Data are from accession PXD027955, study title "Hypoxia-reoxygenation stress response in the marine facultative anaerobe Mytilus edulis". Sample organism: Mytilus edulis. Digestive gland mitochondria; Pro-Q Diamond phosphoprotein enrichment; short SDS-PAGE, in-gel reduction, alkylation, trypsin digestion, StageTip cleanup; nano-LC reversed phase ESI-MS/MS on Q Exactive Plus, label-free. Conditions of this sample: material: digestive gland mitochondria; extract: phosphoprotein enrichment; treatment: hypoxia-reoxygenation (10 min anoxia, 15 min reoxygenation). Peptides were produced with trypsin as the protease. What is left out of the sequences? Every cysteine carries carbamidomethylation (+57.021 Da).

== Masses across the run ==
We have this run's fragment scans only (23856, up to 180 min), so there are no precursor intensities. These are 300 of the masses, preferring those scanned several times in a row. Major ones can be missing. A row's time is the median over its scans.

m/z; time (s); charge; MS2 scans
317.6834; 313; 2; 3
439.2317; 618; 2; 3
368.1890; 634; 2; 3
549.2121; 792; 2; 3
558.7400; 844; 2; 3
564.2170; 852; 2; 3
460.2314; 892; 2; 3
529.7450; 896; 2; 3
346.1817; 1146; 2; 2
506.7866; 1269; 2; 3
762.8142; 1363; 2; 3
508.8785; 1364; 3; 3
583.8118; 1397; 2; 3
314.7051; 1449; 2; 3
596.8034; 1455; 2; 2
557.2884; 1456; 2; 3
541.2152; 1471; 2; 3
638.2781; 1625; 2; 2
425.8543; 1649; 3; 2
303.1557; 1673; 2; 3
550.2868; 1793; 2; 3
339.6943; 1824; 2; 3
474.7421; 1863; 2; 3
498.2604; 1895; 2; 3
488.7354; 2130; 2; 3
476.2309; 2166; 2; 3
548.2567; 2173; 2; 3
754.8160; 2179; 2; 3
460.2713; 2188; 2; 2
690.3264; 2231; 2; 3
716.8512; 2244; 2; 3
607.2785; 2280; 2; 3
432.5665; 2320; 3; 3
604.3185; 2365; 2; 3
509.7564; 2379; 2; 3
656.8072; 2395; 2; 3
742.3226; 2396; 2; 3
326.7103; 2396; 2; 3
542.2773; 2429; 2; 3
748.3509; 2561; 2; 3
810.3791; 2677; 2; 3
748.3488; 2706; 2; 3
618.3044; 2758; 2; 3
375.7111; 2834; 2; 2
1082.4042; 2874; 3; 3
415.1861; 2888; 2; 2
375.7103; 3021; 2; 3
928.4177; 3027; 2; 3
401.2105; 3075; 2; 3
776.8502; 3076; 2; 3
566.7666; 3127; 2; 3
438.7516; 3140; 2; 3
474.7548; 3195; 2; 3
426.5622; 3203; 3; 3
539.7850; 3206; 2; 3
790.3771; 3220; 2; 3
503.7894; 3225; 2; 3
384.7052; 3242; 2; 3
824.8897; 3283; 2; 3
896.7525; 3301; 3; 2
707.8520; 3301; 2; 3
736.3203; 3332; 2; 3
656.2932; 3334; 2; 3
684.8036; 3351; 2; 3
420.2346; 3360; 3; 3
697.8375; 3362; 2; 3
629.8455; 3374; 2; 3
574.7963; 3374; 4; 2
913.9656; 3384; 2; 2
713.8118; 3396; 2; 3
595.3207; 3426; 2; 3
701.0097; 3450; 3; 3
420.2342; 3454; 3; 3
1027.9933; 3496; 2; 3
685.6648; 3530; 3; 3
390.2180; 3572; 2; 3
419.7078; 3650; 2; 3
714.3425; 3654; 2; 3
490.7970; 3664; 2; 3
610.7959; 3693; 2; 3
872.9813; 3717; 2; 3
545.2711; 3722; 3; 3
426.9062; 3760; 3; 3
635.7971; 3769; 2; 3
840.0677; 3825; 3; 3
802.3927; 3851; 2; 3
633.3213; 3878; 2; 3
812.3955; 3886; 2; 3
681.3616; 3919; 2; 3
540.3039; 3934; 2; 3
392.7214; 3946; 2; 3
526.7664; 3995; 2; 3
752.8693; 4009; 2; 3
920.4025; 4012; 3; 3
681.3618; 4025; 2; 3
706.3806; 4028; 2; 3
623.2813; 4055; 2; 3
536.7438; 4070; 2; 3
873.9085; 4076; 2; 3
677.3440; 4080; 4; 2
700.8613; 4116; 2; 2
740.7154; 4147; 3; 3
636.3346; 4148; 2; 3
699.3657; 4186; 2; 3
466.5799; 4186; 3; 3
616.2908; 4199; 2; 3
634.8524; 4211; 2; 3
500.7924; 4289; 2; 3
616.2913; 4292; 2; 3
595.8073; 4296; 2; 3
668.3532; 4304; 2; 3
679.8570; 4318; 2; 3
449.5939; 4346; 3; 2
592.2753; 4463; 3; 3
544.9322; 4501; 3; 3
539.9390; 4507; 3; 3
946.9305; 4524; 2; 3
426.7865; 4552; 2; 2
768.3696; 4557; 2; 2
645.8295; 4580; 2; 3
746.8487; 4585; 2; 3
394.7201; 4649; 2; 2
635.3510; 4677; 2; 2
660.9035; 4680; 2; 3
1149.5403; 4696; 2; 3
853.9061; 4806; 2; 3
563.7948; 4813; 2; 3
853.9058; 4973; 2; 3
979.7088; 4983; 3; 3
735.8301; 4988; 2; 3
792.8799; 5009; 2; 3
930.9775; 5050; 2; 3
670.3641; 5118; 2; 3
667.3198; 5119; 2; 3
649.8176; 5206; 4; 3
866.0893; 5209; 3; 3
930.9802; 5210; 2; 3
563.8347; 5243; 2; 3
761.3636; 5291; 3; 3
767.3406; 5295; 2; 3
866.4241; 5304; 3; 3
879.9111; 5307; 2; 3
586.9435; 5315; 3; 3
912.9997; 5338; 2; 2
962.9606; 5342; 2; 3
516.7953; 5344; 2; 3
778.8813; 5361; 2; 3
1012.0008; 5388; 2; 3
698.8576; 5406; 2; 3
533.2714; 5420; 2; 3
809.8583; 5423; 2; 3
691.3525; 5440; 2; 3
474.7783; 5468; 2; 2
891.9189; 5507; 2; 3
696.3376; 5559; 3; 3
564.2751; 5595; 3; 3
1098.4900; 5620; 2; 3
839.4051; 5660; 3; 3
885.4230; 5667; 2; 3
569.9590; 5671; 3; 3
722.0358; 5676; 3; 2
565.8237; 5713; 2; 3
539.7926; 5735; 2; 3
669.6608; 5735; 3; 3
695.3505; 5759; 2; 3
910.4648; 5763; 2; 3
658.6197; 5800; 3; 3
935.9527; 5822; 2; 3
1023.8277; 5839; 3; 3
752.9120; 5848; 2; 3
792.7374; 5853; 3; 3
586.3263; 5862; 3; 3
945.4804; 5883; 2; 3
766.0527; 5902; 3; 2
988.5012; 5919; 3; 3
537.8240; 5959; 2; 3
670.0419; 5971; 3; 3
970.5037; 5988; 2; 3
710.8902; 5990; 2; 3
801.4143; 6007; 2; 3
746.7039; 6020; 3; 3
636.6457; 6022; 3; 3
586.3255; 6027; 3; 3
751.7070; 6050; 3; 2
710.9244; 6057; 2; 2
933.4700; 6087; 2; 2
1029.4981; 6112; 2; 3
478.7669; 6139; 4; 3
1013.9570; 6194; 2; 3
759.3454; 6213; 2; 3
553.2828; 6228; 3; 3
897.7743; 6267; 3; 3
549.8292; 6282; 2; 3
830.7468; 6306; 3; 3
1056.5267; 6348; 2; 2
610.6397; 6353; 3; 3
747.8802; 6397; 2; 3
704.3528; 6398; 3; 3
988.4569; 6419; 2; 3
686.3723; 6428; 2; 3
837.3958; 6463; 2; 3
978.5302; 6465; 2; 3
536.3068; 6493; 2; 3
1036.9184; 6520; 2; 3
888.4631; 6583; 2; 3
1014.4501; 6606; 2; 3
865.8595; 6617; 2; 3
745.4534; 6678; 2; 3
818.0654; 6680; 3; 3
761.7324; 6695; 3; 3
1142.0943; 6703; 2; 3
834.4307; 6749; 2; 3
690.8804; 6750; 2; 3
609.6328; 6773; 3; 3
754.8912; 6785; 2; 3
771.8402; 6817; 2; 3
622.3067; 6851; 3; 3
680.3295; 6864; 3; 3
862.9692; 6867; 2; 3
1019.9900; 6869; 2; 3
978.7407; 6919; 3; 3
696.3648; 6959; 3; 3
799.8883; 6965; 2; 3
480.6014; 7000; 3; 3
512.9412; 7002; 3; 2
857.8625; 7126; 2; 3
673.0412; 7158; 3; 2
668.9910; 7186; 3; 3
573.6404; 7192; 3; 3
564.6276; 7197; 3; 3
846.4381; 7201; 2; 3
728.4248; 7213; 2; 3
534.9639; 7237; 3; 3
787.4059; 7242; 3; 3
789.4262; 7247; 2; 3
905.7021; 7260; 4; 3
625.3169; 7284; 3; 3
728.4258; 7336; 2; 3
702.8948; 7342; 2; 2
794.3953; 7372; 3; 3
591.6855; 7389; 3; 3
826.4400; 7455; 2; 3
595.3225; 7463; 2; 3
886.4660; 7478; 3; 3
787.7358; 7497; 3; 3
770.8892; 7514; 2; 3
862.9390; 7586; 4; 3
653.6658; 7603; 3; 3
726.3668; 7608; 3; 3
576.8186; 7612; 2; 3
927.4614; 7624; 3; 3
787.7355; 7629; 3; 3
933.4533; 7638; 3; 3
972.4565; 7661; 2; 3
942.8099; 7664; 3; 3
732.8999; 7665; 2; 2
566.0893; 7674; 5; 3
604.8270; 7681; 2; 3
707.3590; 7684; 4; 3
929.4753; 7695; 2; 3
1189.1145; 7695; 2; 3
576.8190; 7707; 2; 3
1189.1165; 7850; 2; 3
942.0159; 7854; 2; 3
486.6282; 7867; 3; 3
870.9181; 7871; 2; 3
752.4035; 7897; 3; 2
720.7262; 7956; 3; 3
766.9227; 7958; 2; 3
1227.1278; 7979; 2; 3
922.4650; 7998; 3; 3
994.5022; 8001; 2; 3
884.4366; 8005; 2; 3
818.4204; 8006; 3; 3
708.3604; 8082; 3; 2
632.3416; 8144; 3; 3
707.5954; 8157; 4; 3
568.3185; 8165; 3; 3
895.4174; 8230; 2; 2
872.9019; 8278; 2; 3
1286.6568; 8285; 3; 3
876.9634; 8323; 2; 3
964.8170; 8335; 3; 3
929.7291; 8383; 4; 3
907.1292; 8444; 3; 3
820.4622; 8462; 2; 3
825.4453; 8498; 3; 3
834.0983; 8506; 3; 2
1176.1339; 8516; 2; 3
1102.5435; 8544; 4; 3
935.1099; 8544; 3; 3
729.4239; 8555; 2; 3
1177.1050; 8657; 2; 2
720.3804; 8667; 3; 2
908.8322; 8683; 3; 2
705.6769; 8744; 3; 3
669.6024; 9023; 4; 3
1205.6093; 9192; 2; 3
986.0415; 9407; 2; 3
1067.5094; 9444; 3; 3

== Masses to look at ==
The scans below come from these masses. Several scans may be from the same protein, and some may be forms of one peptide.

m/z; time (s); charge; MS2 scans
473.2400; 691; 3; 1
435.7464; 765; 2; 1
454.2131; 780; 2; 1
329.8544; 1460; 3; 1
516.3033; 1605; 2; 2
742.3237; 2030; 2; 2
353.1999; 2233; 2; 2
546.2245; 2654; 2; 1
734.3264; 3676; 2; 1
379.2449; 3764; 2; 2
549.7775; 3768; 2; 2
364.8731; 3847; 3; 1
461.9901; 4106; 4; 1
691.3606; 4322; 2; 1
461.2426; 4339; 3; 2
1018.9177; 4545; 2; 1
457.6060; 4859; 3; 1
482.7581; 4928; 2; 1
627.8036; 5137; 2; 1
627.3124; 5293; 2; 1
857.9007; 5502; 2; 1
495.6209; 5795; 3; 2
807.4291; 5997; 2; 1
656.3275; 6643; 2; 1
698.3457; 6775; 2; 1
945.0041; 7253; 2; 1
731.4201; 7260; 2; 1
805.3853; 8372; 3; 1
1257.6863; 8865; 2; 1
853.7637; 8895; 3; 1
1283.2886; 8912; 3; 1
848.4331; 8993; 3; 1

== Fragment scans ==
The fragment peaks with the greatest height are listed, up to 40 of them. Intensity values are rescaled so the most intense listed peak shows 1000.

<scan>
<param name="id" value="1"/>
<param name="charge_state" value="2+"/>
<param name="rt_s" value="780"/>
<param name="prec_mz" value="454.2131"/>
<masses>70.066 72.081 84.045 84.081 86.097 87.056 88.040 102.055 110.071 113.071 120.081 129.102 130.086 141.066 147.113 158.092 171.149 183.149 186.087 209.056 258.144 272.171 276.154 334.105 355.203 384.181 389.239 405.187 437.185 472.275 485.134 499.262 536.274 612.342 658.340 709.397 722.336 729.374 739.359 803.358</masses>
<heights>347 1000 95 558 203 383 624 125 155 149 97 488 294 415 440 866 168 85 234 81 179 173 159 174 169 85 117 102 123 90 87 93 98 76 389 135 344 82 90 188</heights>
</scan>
Assignments: y1+ +K (147.113), y2+ +E (276.154), y3+ +I (389.239), y4+ +M[Oxidation] (536.274), y6+ +GE (722.336), b2+ +NA (186.087), y1-H2O+ (129.102), y1-NH3+ (130.086), y2-H2O+ (258.144), y4-CH4SO+ (472.275), y6-CH4SO+ (658.340), y7-CH4SO+ (729.374), a1+ (87.056), a2+ (158.092), internal GEM[Oxidation] (334.105), imm(E-H2O) (84.045), imm(K-NH3) (84.081), imm(L/I) (86.097), imm(E) (102.055)
Rank 1: NAGEM[Oxidation]IEK [99%]
Protein: F-ATPase gamma subunit (MEDL_4040, A0A8S3PYB2)

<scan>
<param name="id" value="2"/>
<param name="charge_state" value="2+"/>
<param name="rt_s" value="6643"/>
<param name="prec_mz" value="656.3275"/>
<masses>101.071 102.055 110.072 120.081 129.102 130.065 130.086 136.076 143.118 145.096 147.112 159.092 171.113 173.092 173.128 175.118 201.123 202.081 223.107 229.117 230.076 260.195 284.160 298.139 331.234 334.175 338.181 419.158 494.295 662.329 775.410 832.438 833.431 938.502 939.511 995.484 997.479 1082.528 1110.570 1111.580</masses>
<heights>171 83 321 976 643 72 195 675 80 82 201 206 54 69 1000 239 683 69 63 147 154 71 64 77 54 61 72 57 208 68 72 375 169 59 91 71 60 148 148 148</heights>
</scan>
Assignments: y1+ +R (175.118), y5+ (662.329), y6+ +L (775.410), y7+ +G (832.438), y8+ +Y (995.484), y9+ +S (1082.528), b2+ +DL (229.117), b3-H2O+ (298.139), a2+ (201.123), internal YGL (334.175), imm(Y) (136.076)
Rank 1: DLSYGLCDVIR isolated at M+1 [99%]
Protein: ADP-ribosyl cyclase/cyclic ADP-ribose hydrolase (MEDL_1258, A0A8S3PPX2)

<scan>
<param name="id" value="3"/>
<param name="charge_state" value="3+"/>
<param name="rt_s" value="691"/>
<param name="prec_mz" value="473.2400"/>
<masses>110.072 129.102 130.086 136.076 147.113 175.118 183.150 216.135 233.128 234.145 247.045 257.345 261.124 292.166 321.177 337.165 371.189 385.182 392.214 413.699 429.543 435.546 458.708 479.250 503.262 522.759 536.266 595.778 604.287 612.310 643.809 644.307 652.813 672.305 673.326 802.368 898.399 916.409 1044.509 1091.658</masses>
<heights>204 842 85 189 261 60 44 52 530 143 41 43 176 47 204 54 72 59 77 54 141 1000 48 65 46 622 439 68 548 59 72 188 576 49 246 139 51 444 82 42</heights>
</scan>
Assignments: y1+ +K (147.113), y2+ +S (234.145), y3+ +S (321.177), y4+ +A (392.214), y5+ +S (479.250), y6+ +G (536.266), y7+ +H (673.326), y7++ (337.165), y8+ +E (802.368), y9+ +N (916.409), y9++ (458.708), y10+ +K (1044.509), y10++ (522.759), y11++ +Y (604.287), y12++ +P (652.813), y12+++ (435.546), y1-H2O+ (129.102), y1-NH3+ (130.086), y2-H2O+ (216.135), y9-H2O+ (898.399), y11-NH3++ (595.778), y12-H2O++ (643.809), y12-NH3++ (644.307), a2+ (183.150), internal PY-CO (233.128), internal PY (261.124), internal YK (292.166), internal PYKN (503.262), imm(H) (110.072), imm(Y) (136.076)
Rank 1: IPYKNEHGSASSK [99%]
Protein: Failed axon connections homolog (MEDL_21447, A0A8S3RQK6)

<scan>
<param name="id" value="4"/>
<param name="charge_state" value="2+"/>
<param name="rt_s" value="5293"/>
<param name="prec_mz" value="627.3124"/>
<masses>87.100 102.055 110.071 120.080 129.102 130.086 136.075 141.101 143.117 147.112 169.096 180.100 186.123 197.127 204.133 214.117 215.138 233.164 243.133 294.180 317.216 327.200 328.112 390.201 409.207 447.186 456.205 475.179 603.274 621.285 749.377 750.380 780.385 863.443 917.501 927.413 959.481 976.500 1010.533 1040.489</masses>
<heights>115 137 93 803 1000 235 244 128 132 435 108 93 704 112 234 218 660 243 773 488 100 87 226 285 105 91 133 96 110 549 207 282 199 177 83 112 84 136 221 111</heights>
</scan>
Assignments: y1+ +K (147.112), y2+ +G (204.133), y3+ +I (317.216), y7+ (780.385), y8+ +M[Oxidation] (927.413), y9+ +L (1040.489), b2+ +NV (214.117), b3+ +L (327.200), y1-H2O+ (129.102), y1-NH3+ (130.086), y9-CH4SO+ (976.500), a2+ (186.123), imm(F) (120.080)
Rank 1: NVLM[Oxidation]SFNDIGK [99%]
Protein: F-ATPase gamma subunit (MEDL_4040, A0A8S3PYB2)
Further peaks fit a co-eluting peptide: LEFIKPDDFK/2 at m/z 626.33, with b2+ (243.133), y2+ (294.180), b3+ (390.201), y3+ (409.207), y5+ (621.285), y6+ (749.377)

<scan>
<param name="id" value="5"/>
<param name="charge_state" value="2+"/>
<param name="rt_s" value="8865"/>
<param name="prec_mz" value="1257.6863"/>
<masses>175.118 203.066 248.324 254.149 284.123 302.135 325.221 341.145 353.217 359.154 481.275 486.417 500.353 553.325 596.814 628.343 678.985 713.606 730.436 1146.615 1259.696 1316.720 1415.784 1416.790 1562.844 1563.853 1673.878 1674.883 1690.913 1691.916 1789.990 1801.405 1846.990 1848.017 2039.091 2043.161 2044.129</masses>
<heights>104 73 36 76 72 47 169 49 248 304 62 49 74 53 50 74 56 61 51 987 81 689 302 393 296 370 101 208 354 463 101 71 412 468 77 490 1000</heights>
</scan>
Assignments: y1+ +R (175.118), y4+ +LVL (500.353), y9+ (1146.615), y10+ +L (1259.696), y11+ +G (1316.720), y12+ +V (1415.784), y13+ +F (1562.844), y14+ +Q (1690.913), y15+ +V (1789.990), y16+ +G (1846.990), b2+ +DS (203.066), b3+ +V (302.135), b4+ +G (359.154), y14-NH3+ (1673.878), b3-H2O+ (284.123), b4-H2O+ (341.145), internal PVG (254.149), internal PVGV (353.217), internal PVGVQ (481.275), internal PVGVQF (628.343), y12+ M+1 (1416.790), y13+ M+1 (1563.853), y14+ M+1 (1691.916)
Rank 1: DSVGLPVGVQFVGLPYQEELVLR [99%]
Protein: a variant or close relative of fatty acid amide hydrolase (MEDL_43801, A0A8S3TKX3)

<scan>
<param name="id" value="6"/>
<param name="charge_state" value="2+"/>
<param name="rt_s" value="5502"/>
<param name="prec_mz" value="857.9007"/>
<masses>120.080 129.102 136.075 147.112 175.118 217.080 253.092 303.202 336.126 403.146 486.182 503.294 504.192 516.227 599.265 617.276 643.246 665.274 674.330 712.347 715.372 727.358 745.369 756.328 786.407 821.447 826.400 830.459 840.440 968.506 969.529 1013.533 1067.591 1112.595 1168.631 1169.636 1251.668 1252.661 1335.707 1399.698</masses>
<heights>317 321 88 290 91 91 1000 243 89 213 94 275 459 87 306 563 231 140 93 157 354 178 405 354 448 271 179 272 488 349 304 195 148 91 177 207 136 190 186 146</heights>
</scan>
Assignments: y1+ +K (147.112), y3+ +GV (303.202), y8+ (821.447), y10+ +VF (1067.591), y11+ +T (1168.631), b2+ +DH (253.092), y1-H2O+ (129.102), y12-CH4SO+ (1251.668), b3-CH4SO+ (336.126), imm(F) (120.080), y11+ M+1 (1169.636), y12-CH4SO+ M+1 (1252.661)
Rank 1: DHM[Oxidation]M[Oxidation]TVFGNSFLGVK [99%]
Protein: fatty acid amide hydrolase (MEDL_43801, A0A8S3TKX3)

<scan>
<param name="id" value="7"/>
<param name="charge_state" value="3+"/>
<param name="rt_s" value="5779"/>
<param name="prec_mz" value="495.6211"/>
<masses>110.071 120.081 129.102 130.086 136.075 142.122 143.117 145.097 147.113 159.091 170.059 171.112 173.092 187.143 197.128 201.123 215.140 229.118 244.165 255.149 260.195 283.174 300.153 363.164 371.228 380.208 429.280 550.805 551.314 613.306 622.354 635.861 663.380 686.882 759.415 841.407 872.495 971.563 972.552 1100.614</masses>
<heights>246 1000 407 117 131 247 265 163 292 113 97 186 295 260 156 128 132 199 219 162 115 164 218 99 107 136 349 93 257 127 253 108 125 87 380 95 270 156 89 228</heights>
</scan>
Assignments: y1+ +K (147.113), y2+ +I (260.195), y4+ +YQ (551.314), y5+ +A (622.354), y6+ +H (759.415), y6++ (380.208), y7+ +L (872.495), y8+ +V (971.563), y9+ +E (1100.614), y9++ (550.805), y11++ +AV (635.861), b2+ +IT (215.140), y1-H2O+ (129.102), y1-NH3+ (130.086), y3-NH3+ (371.228), b2-H2O+ (197.128), a2+ (187.143), internal AV-CO (143.117), internal TA-CO (145.097), internal AV (171.112), internal TA (173.092), internal VE-CO (201.123), internal VE (229.118), internal AVE (300.153), internal AYQ (363.164), imm(H) (110.071), imm(Y) (136.075)
Rank 1: ITAVEVLHAYQIK [99%]
Protein: fatty acid amide hydrolase (MEDL_43801, A0A8S3TKX3)

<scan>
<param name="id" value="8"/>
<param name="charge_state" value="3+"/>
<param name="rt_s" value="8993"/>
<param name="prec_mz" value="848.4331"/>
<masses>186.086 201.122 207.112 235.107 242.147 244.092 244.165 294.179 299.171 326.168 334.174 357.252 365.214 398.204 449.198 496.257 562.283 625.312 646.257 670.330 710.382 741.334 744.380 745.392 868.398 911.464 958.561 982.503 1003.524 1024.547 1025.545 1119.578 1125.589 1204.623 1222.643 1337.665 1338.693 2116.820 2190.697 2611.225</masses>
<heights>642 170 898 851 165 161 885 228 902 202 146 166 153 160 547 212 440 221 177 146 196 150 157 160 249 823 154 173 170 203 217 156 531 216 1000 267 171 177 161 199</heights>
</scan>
Assignments: y2+ +FK (294.179), y3+ +A (365.214), y4+ +M (496.257), y6+ +TI (710.382), y8+ +SN (911.464), y9+ +I (1024.547), y10+ +T (1125.589), y11+ +P (1222.643), y12+ +D (1337.665), b2+ +SF (235.107), b3+ +V (334.174), b4+ +D (449.198), b5+ +I (562.283), y11-H2O+ (1204.623), b7-H2O+ (744.380), a2+ (207.112), internal LS (201.122), internal DQ (244.092), y9+ M+1 (1025.545)
Rank 1: SFVDILSTDQVDPTISNTIMAFK isolated at M+1 [99%]
Protein: fatty acid amide hydrolase (MEDL_43801, A0A8S3TKX3)

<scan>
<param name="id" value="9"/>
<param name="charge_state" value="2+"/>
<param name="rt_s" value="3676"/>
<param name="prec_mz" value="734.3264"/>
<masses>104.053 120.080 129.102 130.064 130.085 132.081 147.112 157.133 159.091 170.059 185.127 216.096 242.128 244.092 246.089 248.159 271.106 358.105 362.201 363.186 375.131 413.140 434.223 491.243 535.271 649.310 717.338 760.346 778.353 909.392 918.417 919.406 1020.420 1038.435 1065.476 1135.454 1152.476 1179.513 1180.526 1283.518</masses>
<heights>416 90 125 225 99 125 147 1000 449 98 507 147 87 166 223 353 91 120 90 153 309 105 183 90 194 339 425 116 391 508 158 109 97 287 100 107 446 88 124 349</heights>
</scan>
Assignments: y1+ +K (147.112), y2+ +T (248.159), y3+ +D (363.186), y4+ +A (434.223), y5+ +T (535.271), y6+ +N (649.310), y7+ +E (778.353), y8+ +M (909.392), y9+ +E (1038.435), y10+ +N (1152.476), y11+ +M (1283.518), b2+ +AI (185.127), y1-H2O+ (129.102), y1-NH3+ (130.085), y7-H2O+ (760.346), y9-H2O+ (1020.420), y10-NH3+ (1135.454), a2+ (157.133), internal NT (216.096), internal NE (244.092), internal MN (246.089), internal MNE (375.131), imm(M) (104.053)
Rank 1: AIMNEMENTADTK [99%]
Protein: F-ATPase gamma subunit (MEDL_4040, A0A8S3PYB2)

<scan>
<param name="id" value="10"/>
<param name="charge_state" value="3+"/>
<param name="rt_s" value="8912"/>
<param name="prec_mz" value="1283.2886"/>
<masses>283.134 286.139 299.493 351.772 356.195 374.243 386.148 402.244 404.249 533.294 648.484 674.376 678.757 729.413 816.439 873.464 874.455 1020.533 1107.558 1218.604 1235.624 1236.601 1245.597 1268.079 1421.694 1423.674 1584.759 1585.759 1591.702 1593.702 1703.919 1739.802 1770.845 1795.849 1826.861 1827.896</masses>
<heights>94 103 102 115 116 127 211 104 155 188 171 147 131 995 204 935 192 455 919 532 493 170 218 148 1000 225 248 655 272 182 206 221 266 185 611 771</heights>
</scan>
Assignments: y4+ (404.249), y5+ +E (533.294), y7+ +PV (729.413), y8+ +S (816.439), y9+ +G (873.464), y10+ +F (1020.533), y11+ +S (1107.558), y12+ +Q (1235.624), y13+ +W (1421.694), y14+ +Y (1584.759), y17+ +GNA (1826.861), b3+ +FLL (374.243), b6+ +GDK (674.376), b11+ (1245.597), b14+ +CSV (1591.702), y12-NH3+ (1218.604), internal LGD (286.139), internal PCQ (386.148)
Rank 1: FLLGDKPCQADCSVFGIIGNAYWQSFGSPVESAVK [90%]
Protein: Failed axon connections homolog (MEDL_21447, A0A8S3RQK6)

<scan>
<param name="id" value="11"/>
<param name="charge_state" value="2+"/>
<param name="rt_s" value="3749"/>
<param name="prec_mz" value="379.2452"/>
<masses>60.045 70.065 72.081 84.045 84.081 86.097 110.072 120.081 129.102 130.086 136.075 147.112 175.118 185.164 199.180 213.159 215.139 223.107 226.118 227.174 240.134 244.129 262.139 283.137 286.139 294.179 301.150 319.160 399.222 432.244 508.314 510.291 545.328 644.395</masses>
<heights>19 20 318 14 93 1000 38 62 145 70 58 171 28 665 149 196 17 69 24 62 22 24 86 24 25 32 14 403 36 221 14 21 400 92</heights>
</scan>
Assignments: y1+ +K (147.112), y2+ +D (262.139), y3+ +G (319.160), y4+ +I (432.244), y5+ +L (545.328), y6+ +V (644.395), b2+ +LV (213.159), y1-H2O+ (129.102), y1-NH3+ (130.086), y2-H2O+ (244.129), y3-H2O+ (301.150), a2+ (185.164), internal LI-CO (199.180), internal LI (227.174), internal IGD (286.139), internal LIGD (399.222), imm(V) (72.081), imm(K-NH3) (84.081), imm(L/I) (86.097)
Rank 1: LVLIGDK [99%]
Protein: F-ATPase gamma subunit (MEDL_4040, A0A8S3PYB2)

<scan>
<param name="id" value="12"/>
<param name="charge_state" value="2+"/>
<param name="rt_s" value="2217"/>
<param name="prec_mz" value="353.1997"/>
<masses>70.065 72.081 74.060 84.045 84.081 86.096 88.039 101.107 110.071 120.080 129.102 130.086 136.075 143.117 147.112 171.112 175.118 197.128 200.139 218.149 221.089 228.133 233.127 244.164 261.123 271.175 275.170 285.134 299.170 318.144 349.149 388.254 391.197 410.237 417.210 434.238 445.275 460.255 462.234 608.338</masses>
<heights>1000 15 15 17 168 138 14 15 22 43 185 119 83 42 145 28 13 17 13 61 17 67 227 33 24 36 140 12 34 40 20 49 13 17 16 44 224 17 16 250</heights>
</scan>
Assignments: y1+ +K (147.112), y2+ +A (218.149), y3+ +G (275.170), y4+ +L (388.254), y5+ +G (445.275), y6+ +Y (608.338), b2+ +PY (261.123), b3+ +G (318.144), y1-H2O+ (129.102), y1-NH3+ (130.086), y2-H2O+ (200.139), a2+ (233.127), internal GL-CO (143.117), internal GL (171.112), internal YG (221.089), internal GLG (228.133), internal GLGA (299.170), internal YGLG (391.197), imm(P) (70.065), imm(K-NH3) (84.081), imm(L/I) (86.096), imm(K) (101.107), imm(Y) (136.075)
Rank 1: PYGLGAK [99%]
Protein: F-ATPase gamma subunit (MEDL_4040, A0A8S3PYB2)

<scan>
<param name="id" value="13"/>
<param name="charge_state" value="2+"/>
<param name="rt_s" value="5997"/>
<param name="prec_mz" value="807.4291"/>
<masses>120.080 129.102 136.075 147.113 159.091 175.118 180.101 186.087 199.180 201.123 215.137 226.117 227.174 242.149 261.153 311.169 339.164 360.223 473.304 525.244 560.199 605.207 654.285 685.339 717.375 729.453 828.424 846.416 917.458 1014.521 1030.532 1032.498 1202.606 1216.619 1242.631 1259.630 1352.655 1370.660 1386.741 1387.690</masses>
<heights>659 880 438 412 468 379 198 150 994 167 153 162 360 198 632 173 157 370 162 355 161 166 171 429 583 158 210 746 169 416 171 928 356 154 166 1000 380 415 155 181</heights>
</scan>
Assignments: y1+ +K (147.113), y2+ +N (261.153), y3+ +V (360.223), y4+ +L (473.304), y6+ +ED (717.375), y7+ +E (846.416), y8+ +W (1032.498), y10+ +GI (1202.606), y11+ +G (1259.630), y12+ +Q (1387.690), b2+ +II (227.174), y1-H2O+ (129.102), y12-NH3+ (1370.660), y12-H2O++ (685.339), a2+ (199.180), internal QG (186.087), internal IQ (242.149), internal WEED (560.199), imm(W) (159.091)
Rank 1: IIQGGIWEEDLVNK [99%]
Protein: Methyltransferase FkbM domain-containing protein (MEDL_21065, A0A8S3RF50)

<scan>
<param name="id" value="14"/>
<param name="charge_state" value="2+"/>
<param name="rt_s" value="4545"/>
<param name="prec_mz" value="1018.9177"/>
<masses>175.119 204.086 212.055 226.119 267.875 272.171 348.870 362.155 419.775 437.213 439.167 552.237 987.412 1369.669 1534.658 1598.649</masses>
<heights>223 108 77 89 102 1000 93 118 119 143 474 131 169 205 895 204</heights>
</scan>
Assignments: y1+ +R (175.119), y3+ +FD (437.213), y4+ +D (552.237), y13+ (1598.649), b3+ +WDH (439.167), y13-CH4SO+ (1534.658)
Rank 1: WDHPQM[Oxidation]NTACLDDFDR [90%]
Protein: cAMP-dependent protein kinase (MEDL_6156, A0A8S3Q8I4)

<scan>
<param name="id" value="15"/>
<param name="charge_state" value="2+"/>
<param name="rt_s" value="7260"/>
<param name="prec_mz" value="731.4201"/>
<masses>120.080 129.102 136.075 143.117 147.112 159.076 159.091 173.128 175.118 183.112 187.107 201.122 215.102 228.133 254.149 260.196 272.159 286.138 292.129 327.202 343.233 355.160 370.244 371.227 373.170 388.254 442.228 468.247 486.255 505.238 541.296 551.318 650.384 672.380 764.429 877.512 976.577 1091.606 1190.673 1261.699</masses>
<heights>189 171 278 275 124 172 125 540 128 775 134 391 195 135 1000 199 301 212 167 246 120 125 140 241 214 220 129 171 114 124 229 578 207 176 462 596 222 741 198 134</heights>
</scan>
Assignments: y1+ +K (147.112), y2+ +I (260.196), y3+ +Q (388.254), y4+ +Y (551.318), y5+ +V (650.384), y6+ +N (764.429), y7+ +L (877.512), y8+ +V (976.577), y9+ +D (1091.606), y10+ +V (1190.673), y11+ +A (1261.699), b2+ +LS (201.122), b3+ +A (272.159), b4+ +V (371.227), b5+ +D (486.255), y1-H2O+ (129.102), y3-H2O+ (370.244), b2-H2O+ (183.112), b3-H2O+ (254.149), b5-H2O+ (468.247), a2+ (173.128), a4+ (343.233), internal SA (159.076), internal VD-CO (187.107), internal VD (215.102), internal LN (228.133), internal AVD (286.138), internal YQ (292.129), internal VLN (327.202), internal SAVD (373.170), internal DVLN (442.228), internal NVYQ (505.238), imm(Y) (136.075)
Rank 1: LSAVDVLNVYQIK [99%]
Protein: fatty acid amide hydrolase (MEDL_43801, A0A8S3TKX3)

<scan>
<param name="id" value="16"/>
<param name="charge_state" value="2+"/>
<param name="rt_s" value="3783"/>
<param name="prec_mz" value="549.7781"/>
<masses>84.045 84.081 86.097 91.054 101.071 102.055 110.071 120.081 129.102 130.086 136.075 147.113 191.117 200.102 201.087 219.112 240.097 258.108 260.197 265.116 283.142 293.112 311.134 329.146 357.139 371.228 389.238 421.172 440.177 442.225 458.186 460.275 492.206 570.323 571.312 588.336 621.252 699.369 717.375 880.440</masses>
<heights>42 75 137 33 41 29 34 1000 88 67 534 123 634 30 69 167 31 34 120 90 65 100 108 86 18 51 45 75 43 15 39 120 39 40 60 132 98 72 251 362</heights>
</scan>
Assignments: y1+ +K (147.113), y2+ +I (260.197), y3+ +E (389.238), y4+ +A (460.275), y5+ +Q (588.336), y6+ +E (717.375), y7+ +Y (880.440), b2+ +AF (219.112), y1-H2O+ (129.102), y1-NH3+ (130.086), y3-H2O+ (371.228), y5-H2O+ (570.323), y5-NH3+ (571.312), y6-H2O+ (699.369), a2+ (191.117), internal QA (200.102), internal AE (201.087), internal EQ-H2O (240.097), internal EQ (258.108), internal YE-CO (265.116), internal YE (293.112), internal EQA-H2O (311.134), internal EQA (329.146), internal YEQ (421.172), internal EQAE (458.186), internal YEQA (492.206), imm(E-H2O) (84.045), imm(K-NH3) (84.081), imm(L/I) (86.097), imm(Q) (101.071), imm(E) (102.055), imm(F) (120.081), imm(Y) (136.075)
Rank 1: AFYEQAEIK [99%]
Protein: F-ATPase gamma subunit (MEDL_4040, A0A8S3PYB2)

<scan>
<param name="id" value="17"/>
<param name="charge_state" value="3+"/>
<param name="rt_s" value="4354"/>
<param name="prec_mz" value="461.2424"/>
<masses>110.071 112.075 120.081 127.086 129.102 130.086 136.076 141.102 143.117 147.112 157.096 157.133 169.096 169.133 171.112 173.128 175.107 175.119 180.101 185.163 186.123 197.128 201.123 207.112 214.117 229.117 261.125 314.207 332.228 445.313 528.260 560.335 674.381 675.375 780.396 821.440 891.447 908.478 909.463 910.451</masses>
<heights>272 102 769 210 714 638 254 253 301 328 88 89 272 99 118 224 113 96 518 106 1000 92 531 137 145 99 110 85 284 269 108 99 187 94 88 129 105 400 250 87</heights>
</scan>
Relative to scan 4, this peptide measures about 128.10 Da heavier. Shared peaks include that scan's b2+ and y1+. Shifted by that mass: scan 4's y2+ to 332.228 (y3+ here), y3+ to 445.313 (y4+ here), y7+ to 908.478 (y8+ here).
Assignments: y1+ +K (147.112), y3+ +GK (332.228), y4+ +I (445.313), y5+ +D (560.335), y6+ +N (674.381), y7+ +F (821.440), y8+ +S (908.478), y9++ +M[Oxidation] (528.260), b2+ +NV (214.117), y1-H2O+ (129.102), y1-NH3+ (130.086), y8-NH3+ (891.447), a2+ (186.123), internal IG-CO (143.117), internal IG (171.112), internal DI-CO (201.123), internal DI (229.117), internal LM[Oxidation] (261.125), imm(F) (120.081)
Rank 1: NVLM[Oxidation]SFNDIGKK [99%]
Protein: F-ATPase gamma subunit (MEDL_4040, A0A8S3PYB2)

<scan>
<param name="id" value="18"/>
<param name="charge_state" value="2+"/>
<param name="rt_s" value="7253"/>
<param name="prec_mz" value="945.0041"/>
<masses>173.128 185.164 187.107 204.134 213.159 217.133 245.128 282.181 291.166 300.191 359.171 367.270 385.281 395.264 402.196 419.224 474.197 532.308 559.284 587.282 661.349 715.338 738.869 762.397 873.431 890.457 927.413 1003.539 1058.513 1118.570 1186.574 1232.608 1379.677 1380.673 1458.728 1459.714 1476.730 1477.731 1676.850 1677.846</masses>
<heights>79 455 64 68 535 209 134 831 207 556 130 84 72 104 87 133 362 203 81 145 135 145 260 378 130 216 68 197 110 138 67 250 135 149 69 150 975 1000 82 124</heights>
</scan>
Assignments: y2+ +GK (204.134), y3+ +S (291.166), y4+ +Q (419.224), y5+ +L (532.308), y6+ +E (661.349), y7+ +T (762.397), y8+ +Q (890.457), y9+ +L (1003.539), y10+ +D (1118.570), y11+ +N (1232.608), y12+ +F (1379.677), y13+ +P (1476.730), y13++ (738.869), y15+ +SL (1676.850), b2+ +IV (213.159), b3+ +S (300.191), y2-NH3+ (187.107), y4-NH3+ (402.196), y8-NH3+ (873.431), y13-H2O+ (1458.728), y13-NH3+ (1459.714), b3-H2O+ (282.181), b4-H2O+ (395.264), a2+ (185.164), internal PF-CO (217.133), internal PF (245.128), internal PFN (359.171), internal PFND (474.197), internal PFNDL (587.282), internal PFNDLQ (715.338), y12+ M+1 (1380.673), y13+ M+1 (1477.731), y15+ M+1 (1677.846)
Rank 1: IVSLPFNDLQTELQSGK [99%]
Protein: fatty acid amide hydrolase (MEDL_43801, A0A8S3TKX3)

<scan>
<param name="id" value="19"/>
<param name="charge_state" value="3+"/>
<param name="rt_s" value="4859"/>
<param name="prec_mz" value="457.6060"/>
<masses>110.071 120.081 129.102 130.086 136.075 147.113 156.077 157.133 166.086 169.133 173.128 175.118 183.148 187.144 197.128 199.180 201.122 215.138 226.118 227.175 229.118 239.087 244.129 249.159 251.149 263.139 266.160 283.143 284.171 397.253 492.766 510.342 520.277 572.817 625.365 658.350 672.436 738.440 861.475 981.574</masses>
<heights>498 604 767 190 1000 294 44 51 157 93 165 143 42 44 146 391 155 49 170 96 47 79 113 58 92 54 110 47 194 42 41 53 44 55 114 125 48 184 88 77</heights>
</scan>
Assignments: y1+ +K (147.113), y2+ +H (284.171), y3+ +L (397.253), y4+ +I (510.342), y5+ +D (625.365), y6+ +L (738.440), y8+ +DK (981.574), y9++ +Y (572.817), b2+ +IL (227.175), b7+ (861.475), y1-H2O+ (129.102), y1-NH3+ (130.086), y2-H2O+ (266.160), a2+ (199.180), internal LD-CO (201.122), internal LD (229.118), internal DK (244.129), internal LH (251.149), internal LYDK (520.277), imm(H) (110.071), imm(Y) (136.075)
Rank 1: ILYDKLDILHK [99%]
Protein: T-complex protein 1 subunit eta (MEDL_37744, A0A8S3SY81)

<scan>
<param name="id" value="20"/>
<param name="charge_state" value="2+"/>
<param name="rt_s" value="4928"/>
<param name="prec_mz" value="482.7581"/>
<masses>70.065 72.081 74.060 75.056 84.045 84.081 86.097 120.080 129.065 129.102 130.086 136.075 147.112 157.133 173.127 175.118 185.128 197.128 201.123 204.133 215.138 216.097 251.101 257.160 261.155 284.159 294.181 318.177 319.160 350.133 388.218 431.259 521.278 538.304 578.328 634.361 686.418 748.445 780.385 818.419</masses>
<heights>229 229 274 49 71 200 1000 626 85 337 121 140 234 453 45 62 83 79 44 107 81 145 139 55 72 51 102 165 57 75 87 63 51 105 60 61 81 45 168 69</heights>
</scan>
Assignments: y1+ +K (147.112), y2+ +N (261.155), y3+ +G (318.177), y4+ +L (431.259), y5+ +F (578.328), y7+ +SD (780.385), b2+ +AL (185.128), y1-H2O+ (129.102), y1-NH3+ (130.086), a2+ (157.133), internal LS-CO (173.127), internal LS (201.123), internal SDF (350.133), imm(K-NH3) (84.081), imm(L/I) (86.097), imm(F) (120.080)
Rank 1: ALSDFLGNK [70%] / ALSDFIGNK [30%]
The sequence fits with Ile and with Leu.
Protein: Failed axon connections homolog (MEDL_21447, A0A8S3RQK6)

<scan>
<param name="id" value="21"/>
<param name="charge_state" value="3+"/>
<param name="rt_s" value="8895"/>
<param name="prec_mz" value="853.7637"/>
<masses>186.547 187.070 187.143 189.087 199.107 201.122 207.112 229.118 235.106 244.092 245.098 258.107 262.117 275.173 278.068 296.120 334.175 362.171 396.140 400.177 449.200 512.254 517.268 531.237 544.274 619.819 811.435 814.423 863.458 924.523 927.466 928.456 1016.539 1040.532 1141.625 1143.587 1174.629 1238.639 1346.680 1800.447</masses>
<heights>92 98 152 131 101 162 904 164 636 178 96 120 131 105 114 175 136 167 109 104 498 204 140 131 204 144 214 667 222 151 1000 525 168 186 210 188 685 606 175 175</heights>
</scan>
Assignments: y4+ (512.254), y8+ (927.466), y9+ +I (1040.532), y11+ +PT (1238.639), y11++ (619.819), b2+ +SF (235.106), b3+ +V (334.175), b4+ +D (449.200), b8+ (863.458), b5-H2O+ (544.274), a2+ (207.112), internal ST (189.087), internal PT (199.107), internal LS (201.122), internal DI (229.118), internal DQ (244.092), internal FVD (362.171)
Rank 1: SFVDILSTDQVDPTISNTIM[Oxidation]AFK isolated at M+1 [90%]
Protein: fatty acid amide hydrolase (MEDL_43801, A0A8S3TKX3)

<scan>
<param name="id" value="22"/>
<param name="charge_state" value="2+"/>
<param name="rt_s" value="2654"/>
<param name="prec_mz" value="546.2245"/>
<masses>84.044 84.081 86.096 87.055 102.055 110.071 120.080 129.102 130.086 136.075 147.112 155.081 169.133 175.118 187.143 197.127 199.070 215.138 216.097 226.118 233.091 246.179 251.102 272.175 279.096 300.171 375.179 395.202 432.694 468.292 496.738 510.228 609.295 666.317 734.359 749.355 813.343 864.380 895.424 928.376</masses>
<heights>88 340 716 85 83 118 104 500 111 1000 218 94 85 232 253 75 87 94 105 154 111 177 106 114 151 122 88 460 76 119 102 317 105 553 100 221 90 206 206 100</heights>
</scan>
Assignments: y1+ +R (175.118), y3+ +GY (395.202), y4+ +D (510.228), y5+ +V (609.295), y6+ +G (666.317), y8+ +DM[Oxidation] (928.376), b2+ +YD (279.096), y7-CH4SO+ (749.355), y8-CH4SO+ (864.380), a2+ (251.102), imm(Y) (136.075)
Rank 1: YDM[Oxidation]GVDGYR [99%]
Protein: YBX1 (MEDL_41175, A0A8S3TBN4)

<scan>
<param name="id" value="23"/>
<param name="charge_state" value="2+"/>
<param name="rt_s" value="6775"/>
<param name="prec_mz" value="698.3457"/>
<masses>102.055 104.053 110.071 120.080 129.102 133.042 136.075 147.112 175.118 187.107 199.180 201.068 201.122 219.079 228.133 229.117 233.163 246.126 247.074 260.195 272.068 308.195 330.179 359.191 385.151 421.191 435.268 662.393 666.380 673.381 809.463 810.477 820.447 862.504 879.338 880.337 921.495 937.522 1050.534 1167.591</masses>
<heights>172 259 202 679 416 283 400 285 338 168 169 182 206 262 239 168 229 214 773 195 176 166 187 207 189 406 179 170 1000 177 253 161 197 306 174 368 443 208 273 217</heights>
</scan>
Assignments: y1+ +K (147.112), y2+ +L (260.195), y6+ (673.381), y7+ +F (820.447), y8+ +T (921.495), y9+ +E (1050.534), b2+ +MD (247.074), y1-H2O+ (129.102), a2+ (219.079), imm(E) (102.055), imm(M) (104.053), imm(F) (120.080)
Rank 1: MDVETFEANVLK [99%]
Protein: Methyltransferase FkbM domain-containing protein (MEDL_21065, A0A8S3RF50)
Further peaks fit a co-eluting peptide: LNTEQFNILFR/2 at m/z 697.88, with y1+ (175.118), b2+ (228.133), y3+ (435.268), y5+ (662.393), y6+ (809.463), y7+ (937.522)

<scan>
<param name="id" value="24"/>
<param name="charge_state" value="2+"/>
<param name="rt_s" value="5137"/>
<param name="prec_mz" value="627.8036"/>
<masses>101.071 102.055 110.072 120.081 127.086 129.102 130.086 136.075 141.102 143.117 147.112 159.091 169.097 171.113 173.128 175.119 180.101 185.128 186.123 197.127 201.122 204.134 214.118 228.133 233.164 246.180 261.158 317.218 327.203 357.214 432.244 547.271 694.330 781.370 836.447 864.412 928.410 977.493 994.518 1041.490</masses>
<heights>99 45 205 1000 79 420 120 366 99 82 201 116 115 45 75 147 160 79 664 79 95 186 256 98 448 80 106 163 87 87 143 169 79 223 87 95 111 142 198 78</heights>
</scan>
Against scan 4, the neutral mass is about 0.98 Da heavier. Recurring here: scan 4's b2+, b3+, y1+, y2+ and y3+. Moved by the same mass: scan 4's y7+ to 781.370, y8+ to 928.410, y9+ to 1041.490.
Assignments: y1+ +K (147.112), y2+ +G (204.134), y3+ +I (317.218), y4+ +D (432.244), y5+ +N[Deamidated] (547.271), y7+ +SF (781.370), y8+ +M[Oxidation] (928.410), y9+ +L (1041.490), b2+ +NV (214.118), b3+ +L (327.203), y1-H2O+ (129.102), y1-NH3+ (130.086), y8-CH4SO+ (864.412), y9-CH4SO+ (977.493), a2+ (186.123), internal IG-CO (143.117), internal IG (171.113), imm(F) (120.081)
Rank 1: NVLM[Oxidation]SFN[Deamidated]DIGK [99%]
Protein: F-ATPase gamma subunit (MEDL_4040, A0A8S3PYB2)

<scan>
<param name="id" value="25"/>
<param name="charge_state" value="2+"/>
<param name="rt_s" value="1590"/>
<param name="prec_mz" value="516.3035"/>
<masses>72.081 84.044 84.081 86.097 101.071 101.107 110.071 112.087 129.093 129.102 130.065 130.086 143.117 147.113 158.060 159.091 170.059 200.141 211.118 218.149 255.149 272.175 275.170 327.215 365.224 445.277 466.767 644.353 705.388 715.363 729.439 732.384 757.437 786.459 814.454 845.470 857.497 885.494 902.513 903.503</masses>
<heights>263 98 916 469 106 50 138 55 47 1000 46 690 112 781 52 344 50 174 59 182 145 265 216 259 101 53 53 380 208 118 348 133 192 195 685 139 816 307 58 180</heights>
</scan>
Compared with scan 12, the neutral mass is about 326.21 Da heavier. Recurring here: scan 12's y1+, y2+, y3+ and y5+. Shifted by that mass: that scan's b3+ to 644.353 (b6+ here).
Assignments: y1+ +K (147.113), y2+ +A (218.149), y3+ +G (275.170), y5+ +GL (445.277), y7+ +PY (705.388), y9++ +AR (466.767), b3+ +VAR (327.215), b6+ +PYG (644.353), b7+ +L (757.437), b8+ +G (814.454), b9+ +A (885.494), y1-H2O+ (129.102), y1-NH3+ (130.086), y2-H2O+ (200.141), a2+ (143.117), a7+ (729.439), a8+ (786.459), a9+ (857.497), imm(V) (72.081), imm(K-NH3) (84.081), imm(L/I) (86.097), imm(K) (101.107), imm(R-NH3) (112.087)
Rank 1: VARPYGLGAK [99%]
Protein: F-ATPase gamma subunit (MEDL_4040, A0A8S3PYB2)

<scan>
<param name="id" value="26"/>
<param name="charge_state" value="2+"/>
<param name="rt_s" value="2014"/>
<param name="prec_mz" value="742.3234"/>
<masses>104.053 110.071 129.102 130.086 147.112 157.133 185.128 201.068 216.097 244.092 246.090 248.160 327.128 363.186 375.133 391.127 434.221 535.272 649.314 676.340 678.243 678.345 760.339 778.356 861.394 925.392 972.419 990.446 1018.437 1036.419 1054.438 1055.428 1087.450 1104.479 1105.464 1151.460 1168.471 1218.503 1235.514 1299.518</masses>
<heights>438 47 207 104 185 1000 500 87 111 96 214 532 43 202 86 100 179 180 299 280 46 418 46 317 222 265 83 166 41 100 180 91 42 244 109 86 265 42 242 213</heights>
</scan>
Compared with scan 9, this peptide measures about 15.99 Da heavier. The peaks in common include scan 9's b2+, y1+, y2+, y3+, y4+, y5+, y6+ and y7+. Moved by the same mass: that scan's y8+ to 925.392, y9+ to 1054.438, y10+ to 1168.471, y11+ to 1299.518.
Assignments: y1+ +K (147.112), y2+ +T (248.160), y3+ +D (363.186), y4+ +A (434.221), y5+ +T (535.272), y6+ +N (649.314), y7+ +E (778.356), y8+ +M[Oxidation] (925.392), y9+ +E (1054.438), y10+ +N (1168.471), y11+ +M (1299.518), b2+ +AI (185.128), y1-H2O+ (129.102), y1-NH3+ (130.086), y7-H2O+ (760.339), y8-CH4SO+ (861.394), y9-H2O+ (1036.419), y10-CH4SO+ (1104.479), y10-NH3+ (1151.460), y11-CH4SO+ (1235.514), a2+ (157.133), internal NT (216.097), internal NE (244.092), internal MN (246.090), internal MNE (375.133), internal NEM[Oxidation] (391.127), imm(M) (104.053)
Rank 1: AIMNEM[Oxidation]ENTADTK [99%]
Protein: F-ATPase gamma subunit (MEDL_4040, A0A8S3PYB2)

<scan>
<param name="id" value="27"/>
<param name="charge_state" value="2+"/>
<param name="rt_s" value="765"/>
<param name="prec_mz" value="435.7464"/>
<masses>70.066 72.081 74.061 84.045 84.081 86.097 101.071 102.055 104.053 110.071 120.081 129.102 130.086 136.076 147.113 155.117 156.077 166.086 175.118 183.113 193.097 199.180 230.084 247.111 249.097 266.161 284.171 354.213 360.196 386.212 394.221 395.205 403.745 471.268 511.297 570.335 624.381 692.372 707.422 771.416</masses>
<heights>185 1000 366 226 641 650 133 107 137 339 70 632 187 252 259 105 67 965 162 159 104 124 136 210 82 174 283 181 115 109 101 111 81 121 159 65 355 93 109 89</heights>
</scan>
Assignments: y1+ +K (147.113), y2+ +H (284.171), y4+ +VQ (511.297), y5+ +L (624.381), y6+ +M[Oxidation] (771.416), y6++ (386.212), b2+ +VM[Oxidation] (247.111), b3+ +L (360.196), y1-H2O+ (129.102), y1-NH3+ (130.086), y2-H2O+ (266.161), y3-H2O+ (394.221), y3-NH3+ (395.205), y6-CH4SO+ (707.422), y6-CH4SO++ (354.213), b2-CH4SO+ (183.113), precursor-CH4SO++ (403.745), imm(V) (72.081), imm(Q-NH3) (84.045), imm(K-NH3) (84.081), imm(L/I) (86.097), imm(Q) (101.071), imm(M) (104.053), imm(H) (110.071)
Rank 1: VM[Oxidation]LVQHK [99%]
Protein: cAMP-dependent protein kinase (MEDL_6156, A0A8S3Q8I4)

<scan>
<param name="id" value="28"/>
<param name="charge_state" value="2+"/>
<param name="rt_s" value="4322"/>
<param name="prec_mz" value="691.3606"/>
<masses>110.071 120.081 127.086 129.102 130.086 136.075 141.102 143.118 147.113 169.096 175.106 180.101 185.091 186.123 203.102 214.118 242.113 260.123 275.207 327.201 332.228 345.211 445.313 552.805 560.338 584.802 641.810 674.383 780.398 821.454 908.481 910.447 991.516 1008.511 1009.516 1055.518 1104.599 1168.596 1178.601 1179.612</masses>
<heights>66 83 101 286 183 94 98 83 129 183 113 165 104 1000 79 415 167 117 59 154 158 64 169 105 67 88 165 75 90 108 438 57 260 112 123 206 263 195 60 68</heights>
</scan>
The same neutral mass as scan 17, at another charge. Recurring here: that scan's b2+, y1+, y3+, y4+, y5+, y6+, y7+ and y8+.
Assignments: y1+ +K (147.113), y2+ +K (275.207), y3+ +G (332.228), y4+ +I (445.313), y5+ +D (560.338), y6+ +N (674.383), y7+ +F (821.454), y8+ +S (908.481), y9+ +M[Oxidation] (1055.518), y10+ +L (1168.596), y10++ (584.802), b2+ +NV (214.118), b3+ +L (327.201), y1-H2O+ (129.102), y1-NH3+ (130.086), y9-CH4SO+ (991.516), y10-CH4SO+ (1104.599), y10-CH4SO++ (552.805), a2+ (186.123), imm(F) (120.081)
Rank 1: NVLM[Oxidation]SFNDIGKK [99%]
Protein: F-ATPase gamma subunit (MEDL_4040, A0A8S3PYB2)

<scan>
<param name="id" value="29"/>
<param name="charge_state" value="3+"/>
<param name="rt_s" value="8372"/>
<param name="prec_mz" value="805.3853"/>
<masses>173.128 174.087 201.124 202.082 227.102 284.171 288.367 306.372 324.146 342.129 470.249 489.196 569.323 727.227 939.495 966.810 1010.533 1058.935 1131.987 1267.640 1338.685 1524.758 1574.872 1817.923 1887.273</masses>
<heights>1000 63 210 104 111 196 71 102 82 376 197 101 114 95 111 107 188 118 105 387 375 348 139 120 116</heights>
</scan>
Assignments: y2+ +HK (284.171), y3+ +W (470.249), y4+ +V (569.323), y7+ +EQI (939.495), y8+ +A (1010.533), y10+ +EQ (1267.640), y11+ +A (1338.685), y12+ +W (1524.758), b2+ +SI (201.124), a2+ (173.128), internal NS-CO (174.087), internal NS (202.082), internal PE (227.102), internal WH (324.146), internal PED (342.129), internal PEDF (489.196)
Rank 1: SINSPEDFWAEQAEQIVWHK [90%]
Protein: Acyl-CoA synthetase short-chain family member 3, mitochondrial (MEDL_46932, A0A8S3TSF1)

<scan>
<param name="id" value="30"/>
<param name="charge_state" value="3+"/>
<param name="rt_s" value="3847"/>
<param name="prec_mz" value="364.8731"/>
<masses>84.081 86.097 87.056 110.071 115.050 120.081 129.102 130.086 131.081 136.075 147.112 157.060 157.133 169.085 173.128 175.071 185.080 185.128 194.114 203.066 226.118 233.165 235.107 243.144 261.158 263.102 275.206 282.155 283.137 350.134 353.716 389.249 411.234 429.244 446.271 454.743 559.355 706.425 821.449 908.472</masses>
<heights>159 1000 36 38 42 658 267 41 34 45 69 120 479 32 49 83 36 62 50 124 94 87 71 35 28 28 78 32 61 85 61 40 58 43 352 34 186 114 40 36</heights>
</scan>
Assignments: y1+ +K (147.112), y2+ +K (275.206), y3+ +N (389.249), y4+ +G (446.271), y5+ +L (559.355), y6+ +F (706.425), y6++ (353.716), y7+ +D (821.449), y8+ +S (908.472), y8++ (454.743), b2+ +AL (185.128), y1-H2O+ (129.102), y1-NH3+ (130.086), y4-NH3+ (429.244), a2+ (157.133), internal SD-CO (175.071), internal SD (203.066), internal FL-CO (233.165), internal DF-CO (235.107), internal NK (243.144), internal FL (261.158), internal DF (263.102), internal SDF (350.134), imm(K-NH3) (84.081), imm(L/I) (86.097), imm(N) (87.056), imm(F) (120.081)
Rank 1: ALSDFLGNKK [70%] / ALSDFIGNKK [30%]
The sequence fits with Ile and with Leu.
Protein: Failed axon connections homolog (MEDL_21447, A0A8S3RQK6)

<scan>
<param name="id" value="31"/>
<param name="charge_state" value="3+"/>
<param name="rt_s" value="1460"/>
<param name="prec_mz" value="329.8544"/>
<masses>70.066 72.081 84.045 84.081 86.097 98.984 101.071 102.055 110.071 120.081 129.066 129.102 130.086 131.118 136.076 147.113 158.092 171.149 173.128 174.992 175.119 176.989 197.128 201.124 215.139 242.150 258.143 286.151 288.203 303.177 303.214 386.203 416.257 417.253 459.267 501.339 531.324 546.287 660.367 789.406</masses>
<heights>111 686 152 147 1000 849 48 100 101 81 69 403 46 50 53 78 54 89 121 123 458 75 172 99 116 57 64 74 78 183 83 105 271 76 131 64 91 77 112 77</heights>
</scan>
Assignments: y1+ +R (175.119), y2+ +K (303.214), y4+ +DL (531.324), y5+ +E (660.367), y6+ +E (789.406), y1-NH3+ (158.092), y6-H2O++ (386.203), a2+ (171.149), imm(V) (72.081), imm(E-H2O) (84.045), imm(K-NH3) (84.081), imm(L/I) (86.097), imm(E) (102.055)
Rank 1: VVEEDLKR [99%]
Protein: T-complex protein 1 subunit eta (MEDL_37744, A0A8S3SY81)

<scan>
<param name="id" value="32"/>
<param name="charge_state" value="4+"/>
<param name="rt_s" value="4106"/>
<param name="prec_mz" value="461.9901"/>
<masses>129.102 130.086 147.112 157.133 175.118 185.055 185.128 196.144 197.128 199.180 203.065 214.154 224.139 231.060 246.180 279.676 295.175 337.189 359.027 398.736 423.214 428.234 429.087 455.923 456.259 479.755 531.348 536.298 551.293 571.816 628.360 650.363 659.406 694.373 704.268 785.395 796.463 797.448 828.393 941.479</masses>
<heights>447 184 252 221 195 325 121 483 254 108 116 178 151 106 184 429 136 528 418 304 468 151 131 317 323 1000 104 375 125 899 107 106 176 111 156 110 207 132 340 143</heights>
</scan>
Assignments: y1+ +K (147.112), y2+ +V (246.180), y5+ +TAI (531.348), y6+ +Q (659.406), y7+ +H (796.463), y7++ (398.736), b2+ +DD (231.060), b6+ (704.268), y1-H2O+ (129.102), y1-NH3+ (130.086), a2+ (203.065)
Rank 1: DDTKEDVFVHQTAIVK [90%]
Protein: YBX1 (MEDL_41175, A0A8S3TBN4)

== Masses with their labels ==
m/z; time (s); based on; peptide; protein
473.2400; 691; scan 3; IPYKNEHGSASSK; Failed axon connections homolog (A0A8S3RQK6)
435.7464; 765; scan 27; VM[Oxidation]LVQHK; cAMP-dependent protein kinase (A0A8S3Q8I4)
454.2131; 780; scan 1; NAGEM[Oxidation]IEK; F-ATPase gamma subunit (A0A8S3PYB2)
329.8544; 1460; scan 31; VVEEDLKR; T-complex protein 1 subunit eta (A0A8S3SY81)
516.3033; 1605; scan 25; VARPYGLGAK; F-ATPase gamma subunit (A0A8S3PYB2)
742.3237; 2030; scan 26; AIMNEM[Oxidation]ENTADTK; F-ATPase gamma subunit (A0A8S3PYB2)
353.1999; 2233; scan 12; PYGLGAK; F-ATPase gamma subunit (A0A8S3PYB2)
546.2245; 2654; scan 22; YDM[Oxidation]GVDGYR; YBX1 (A0A8S3TBN4)
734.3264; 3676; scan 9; AIMNEMENTADTK; F-ATPase gamma subunit (A0A8S3PYB2)
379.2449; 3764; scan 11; LVLIGDK; F-ATPase gamma subunit (A0A8S3PYB2)
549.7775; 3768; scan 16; AFYEQAEIK; F-ATPase gamma subunit (A0A8S3PYB2)
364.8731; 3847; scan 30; ALSDFLGNKK (I or L uncertain); Failed axon connections homolog (A0A8S3RQK6)
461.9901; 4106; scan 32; DDTKEDVFVHQTAIVK; YBX1 (A0A8S3TBN4)
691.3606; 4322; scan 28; NVLM[Oxidation]SFNDIGKK; F-ATPase gamma subunit (A0A8S3PYB2)
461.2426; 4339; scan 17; NVLM[Oxidation]SFNDIGKK; F-ATPase gamma subunit (A0A8S3PYB2)
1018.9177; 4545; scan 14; WDHPQM[Oxidation]NTACLDDFDR; cAMP-dependent protein kinase (A0A8S3Q8I4)
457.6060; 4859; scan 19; ILYDKLDILHK; T-complex protein 1 subunit eta (A0A8S3SY81)
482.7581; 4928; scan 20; ALSDFLGNK (I or L uncertain); Failed axon connections homolog (A0A8S3RQK6)
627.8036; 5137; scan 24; NVLM[Oxidation]SFN[Deamidated]DIGK; F-ATPase gamma subunit (A0A8S3PYB2)
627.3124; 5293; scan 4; NVLM[Oxidation]SFNDIGK; F-ATPase gamma subunit (A0A8S3PYB2)
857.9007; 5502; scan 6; DHM[Oxidation]M[Oxidation]TVFGNSFLGVK; fatty acid amide hydrolase (A0A8S3TKX3)
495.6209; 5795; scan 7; ITAVEVLHAYQIK; fatty acid amide hydrolase (A0A8S3TKX3)
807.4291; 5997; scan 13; IIQGGIWEEDLVNK; Methyltransferase FkbM domain-containing protein (A0A8S3RF50)
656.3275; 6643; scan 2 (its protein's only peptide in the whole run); DLSYGLCDVIR isolated at M+1; ADP-ribosyl cyclase/cyclic ADP-ribose hydrolase (A0A8S3PPX2) (rests on one peptide)
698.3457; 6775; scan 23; MDVETFEANVLK; Methyltransferase FkbM domain-containing protein (A0A8S3RF50)
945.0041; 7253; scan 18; IVSLPFNDLQTELQSGK; fatty acid amide hydrolase (A0A8S3TKX3)
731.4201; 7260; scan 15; LSAVDVLNVYQIK; fatty acid amide hydrolase (A0A8S3TKX3)
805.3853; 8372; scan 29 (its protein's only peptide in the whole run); SINSPEDFWAEQAEQIVWHK; Acyl-CoA synthetase short-chain family member 3, mitochondrial (A0A8S3TSF1) (rests on one peptide)
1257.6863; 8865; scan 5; DSVGLPVGVQFVGLPYQEELVLR; a variant or close relative of fatty acid amide hydrolase (A0A8S3TKX3)
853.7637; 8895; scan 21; SFVDILSTDQVDPTISNTIM[Oxidation]AFK isolated at M+1; fatty acid amide hydrolase (A0A8S3TKX3)
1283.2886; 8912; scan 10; FLLGDKPCQADCSVFGIIGNAYWQSFGSPVESAVK; Failed axon connections homolog (A0A8S3RQK6)
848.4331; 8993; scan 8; SFVDILSTDQVDPTISNTIMAFK isolated at M+1; fatty acid amide hydrolase (A0A8S3TKX3)

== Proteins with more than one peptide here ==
- Scans 1, 4, 9, 11, 12, 16, 17, 24, 25, 26 and 28: 8 peptides of F-ATPase gamma subunit (MEDL_4040, A0A8S3PYB2). These scans cover residues 58-76, 93-112, 124-135 and 239-246 of its 273 residues.
- Scans 3, 10, 20 and 30: 4 peptides of Failed axon connections homolog (MEDL_21447, A0A8S3RQK6). These scans cover residues 74-86 and 202-246 of its 280 residues.
- Scans 5, 6, 7, 8, 15, 18 and 21: 6 peptides of fatty acid amide hydrolase (MEDL_43801, A0A8S3TKX3) or of its close relatives.
- Scans 13 and 23: 2 peptides of Methyltransferase FkbM domain-containing protein (MEDL_21065, A0A8S3RF50). These scans cover residues 245-256 and 403-416 of its 527 residues.
- Scans 14 and 27: 2 peptides of cAMP-dependent protein kinase (MEDL_6156, A0A8S3Q8I4). These scans cover residues 95-110 and 122-128 of its 415 residues.
- Scans 19 and 31: 2 peptides of T-complex protein 1 subunit eta (MEDL_37744, A0A8S3SY81). These scans cover residues 272-282 and 313-320 of its 542 residues.
- Scans 22 and 32: 2 peptides of YBX1 (MEDL_41175, A0A8S3TBN4). These scans cover residues 42-57 and 189-197 of its 284 residues.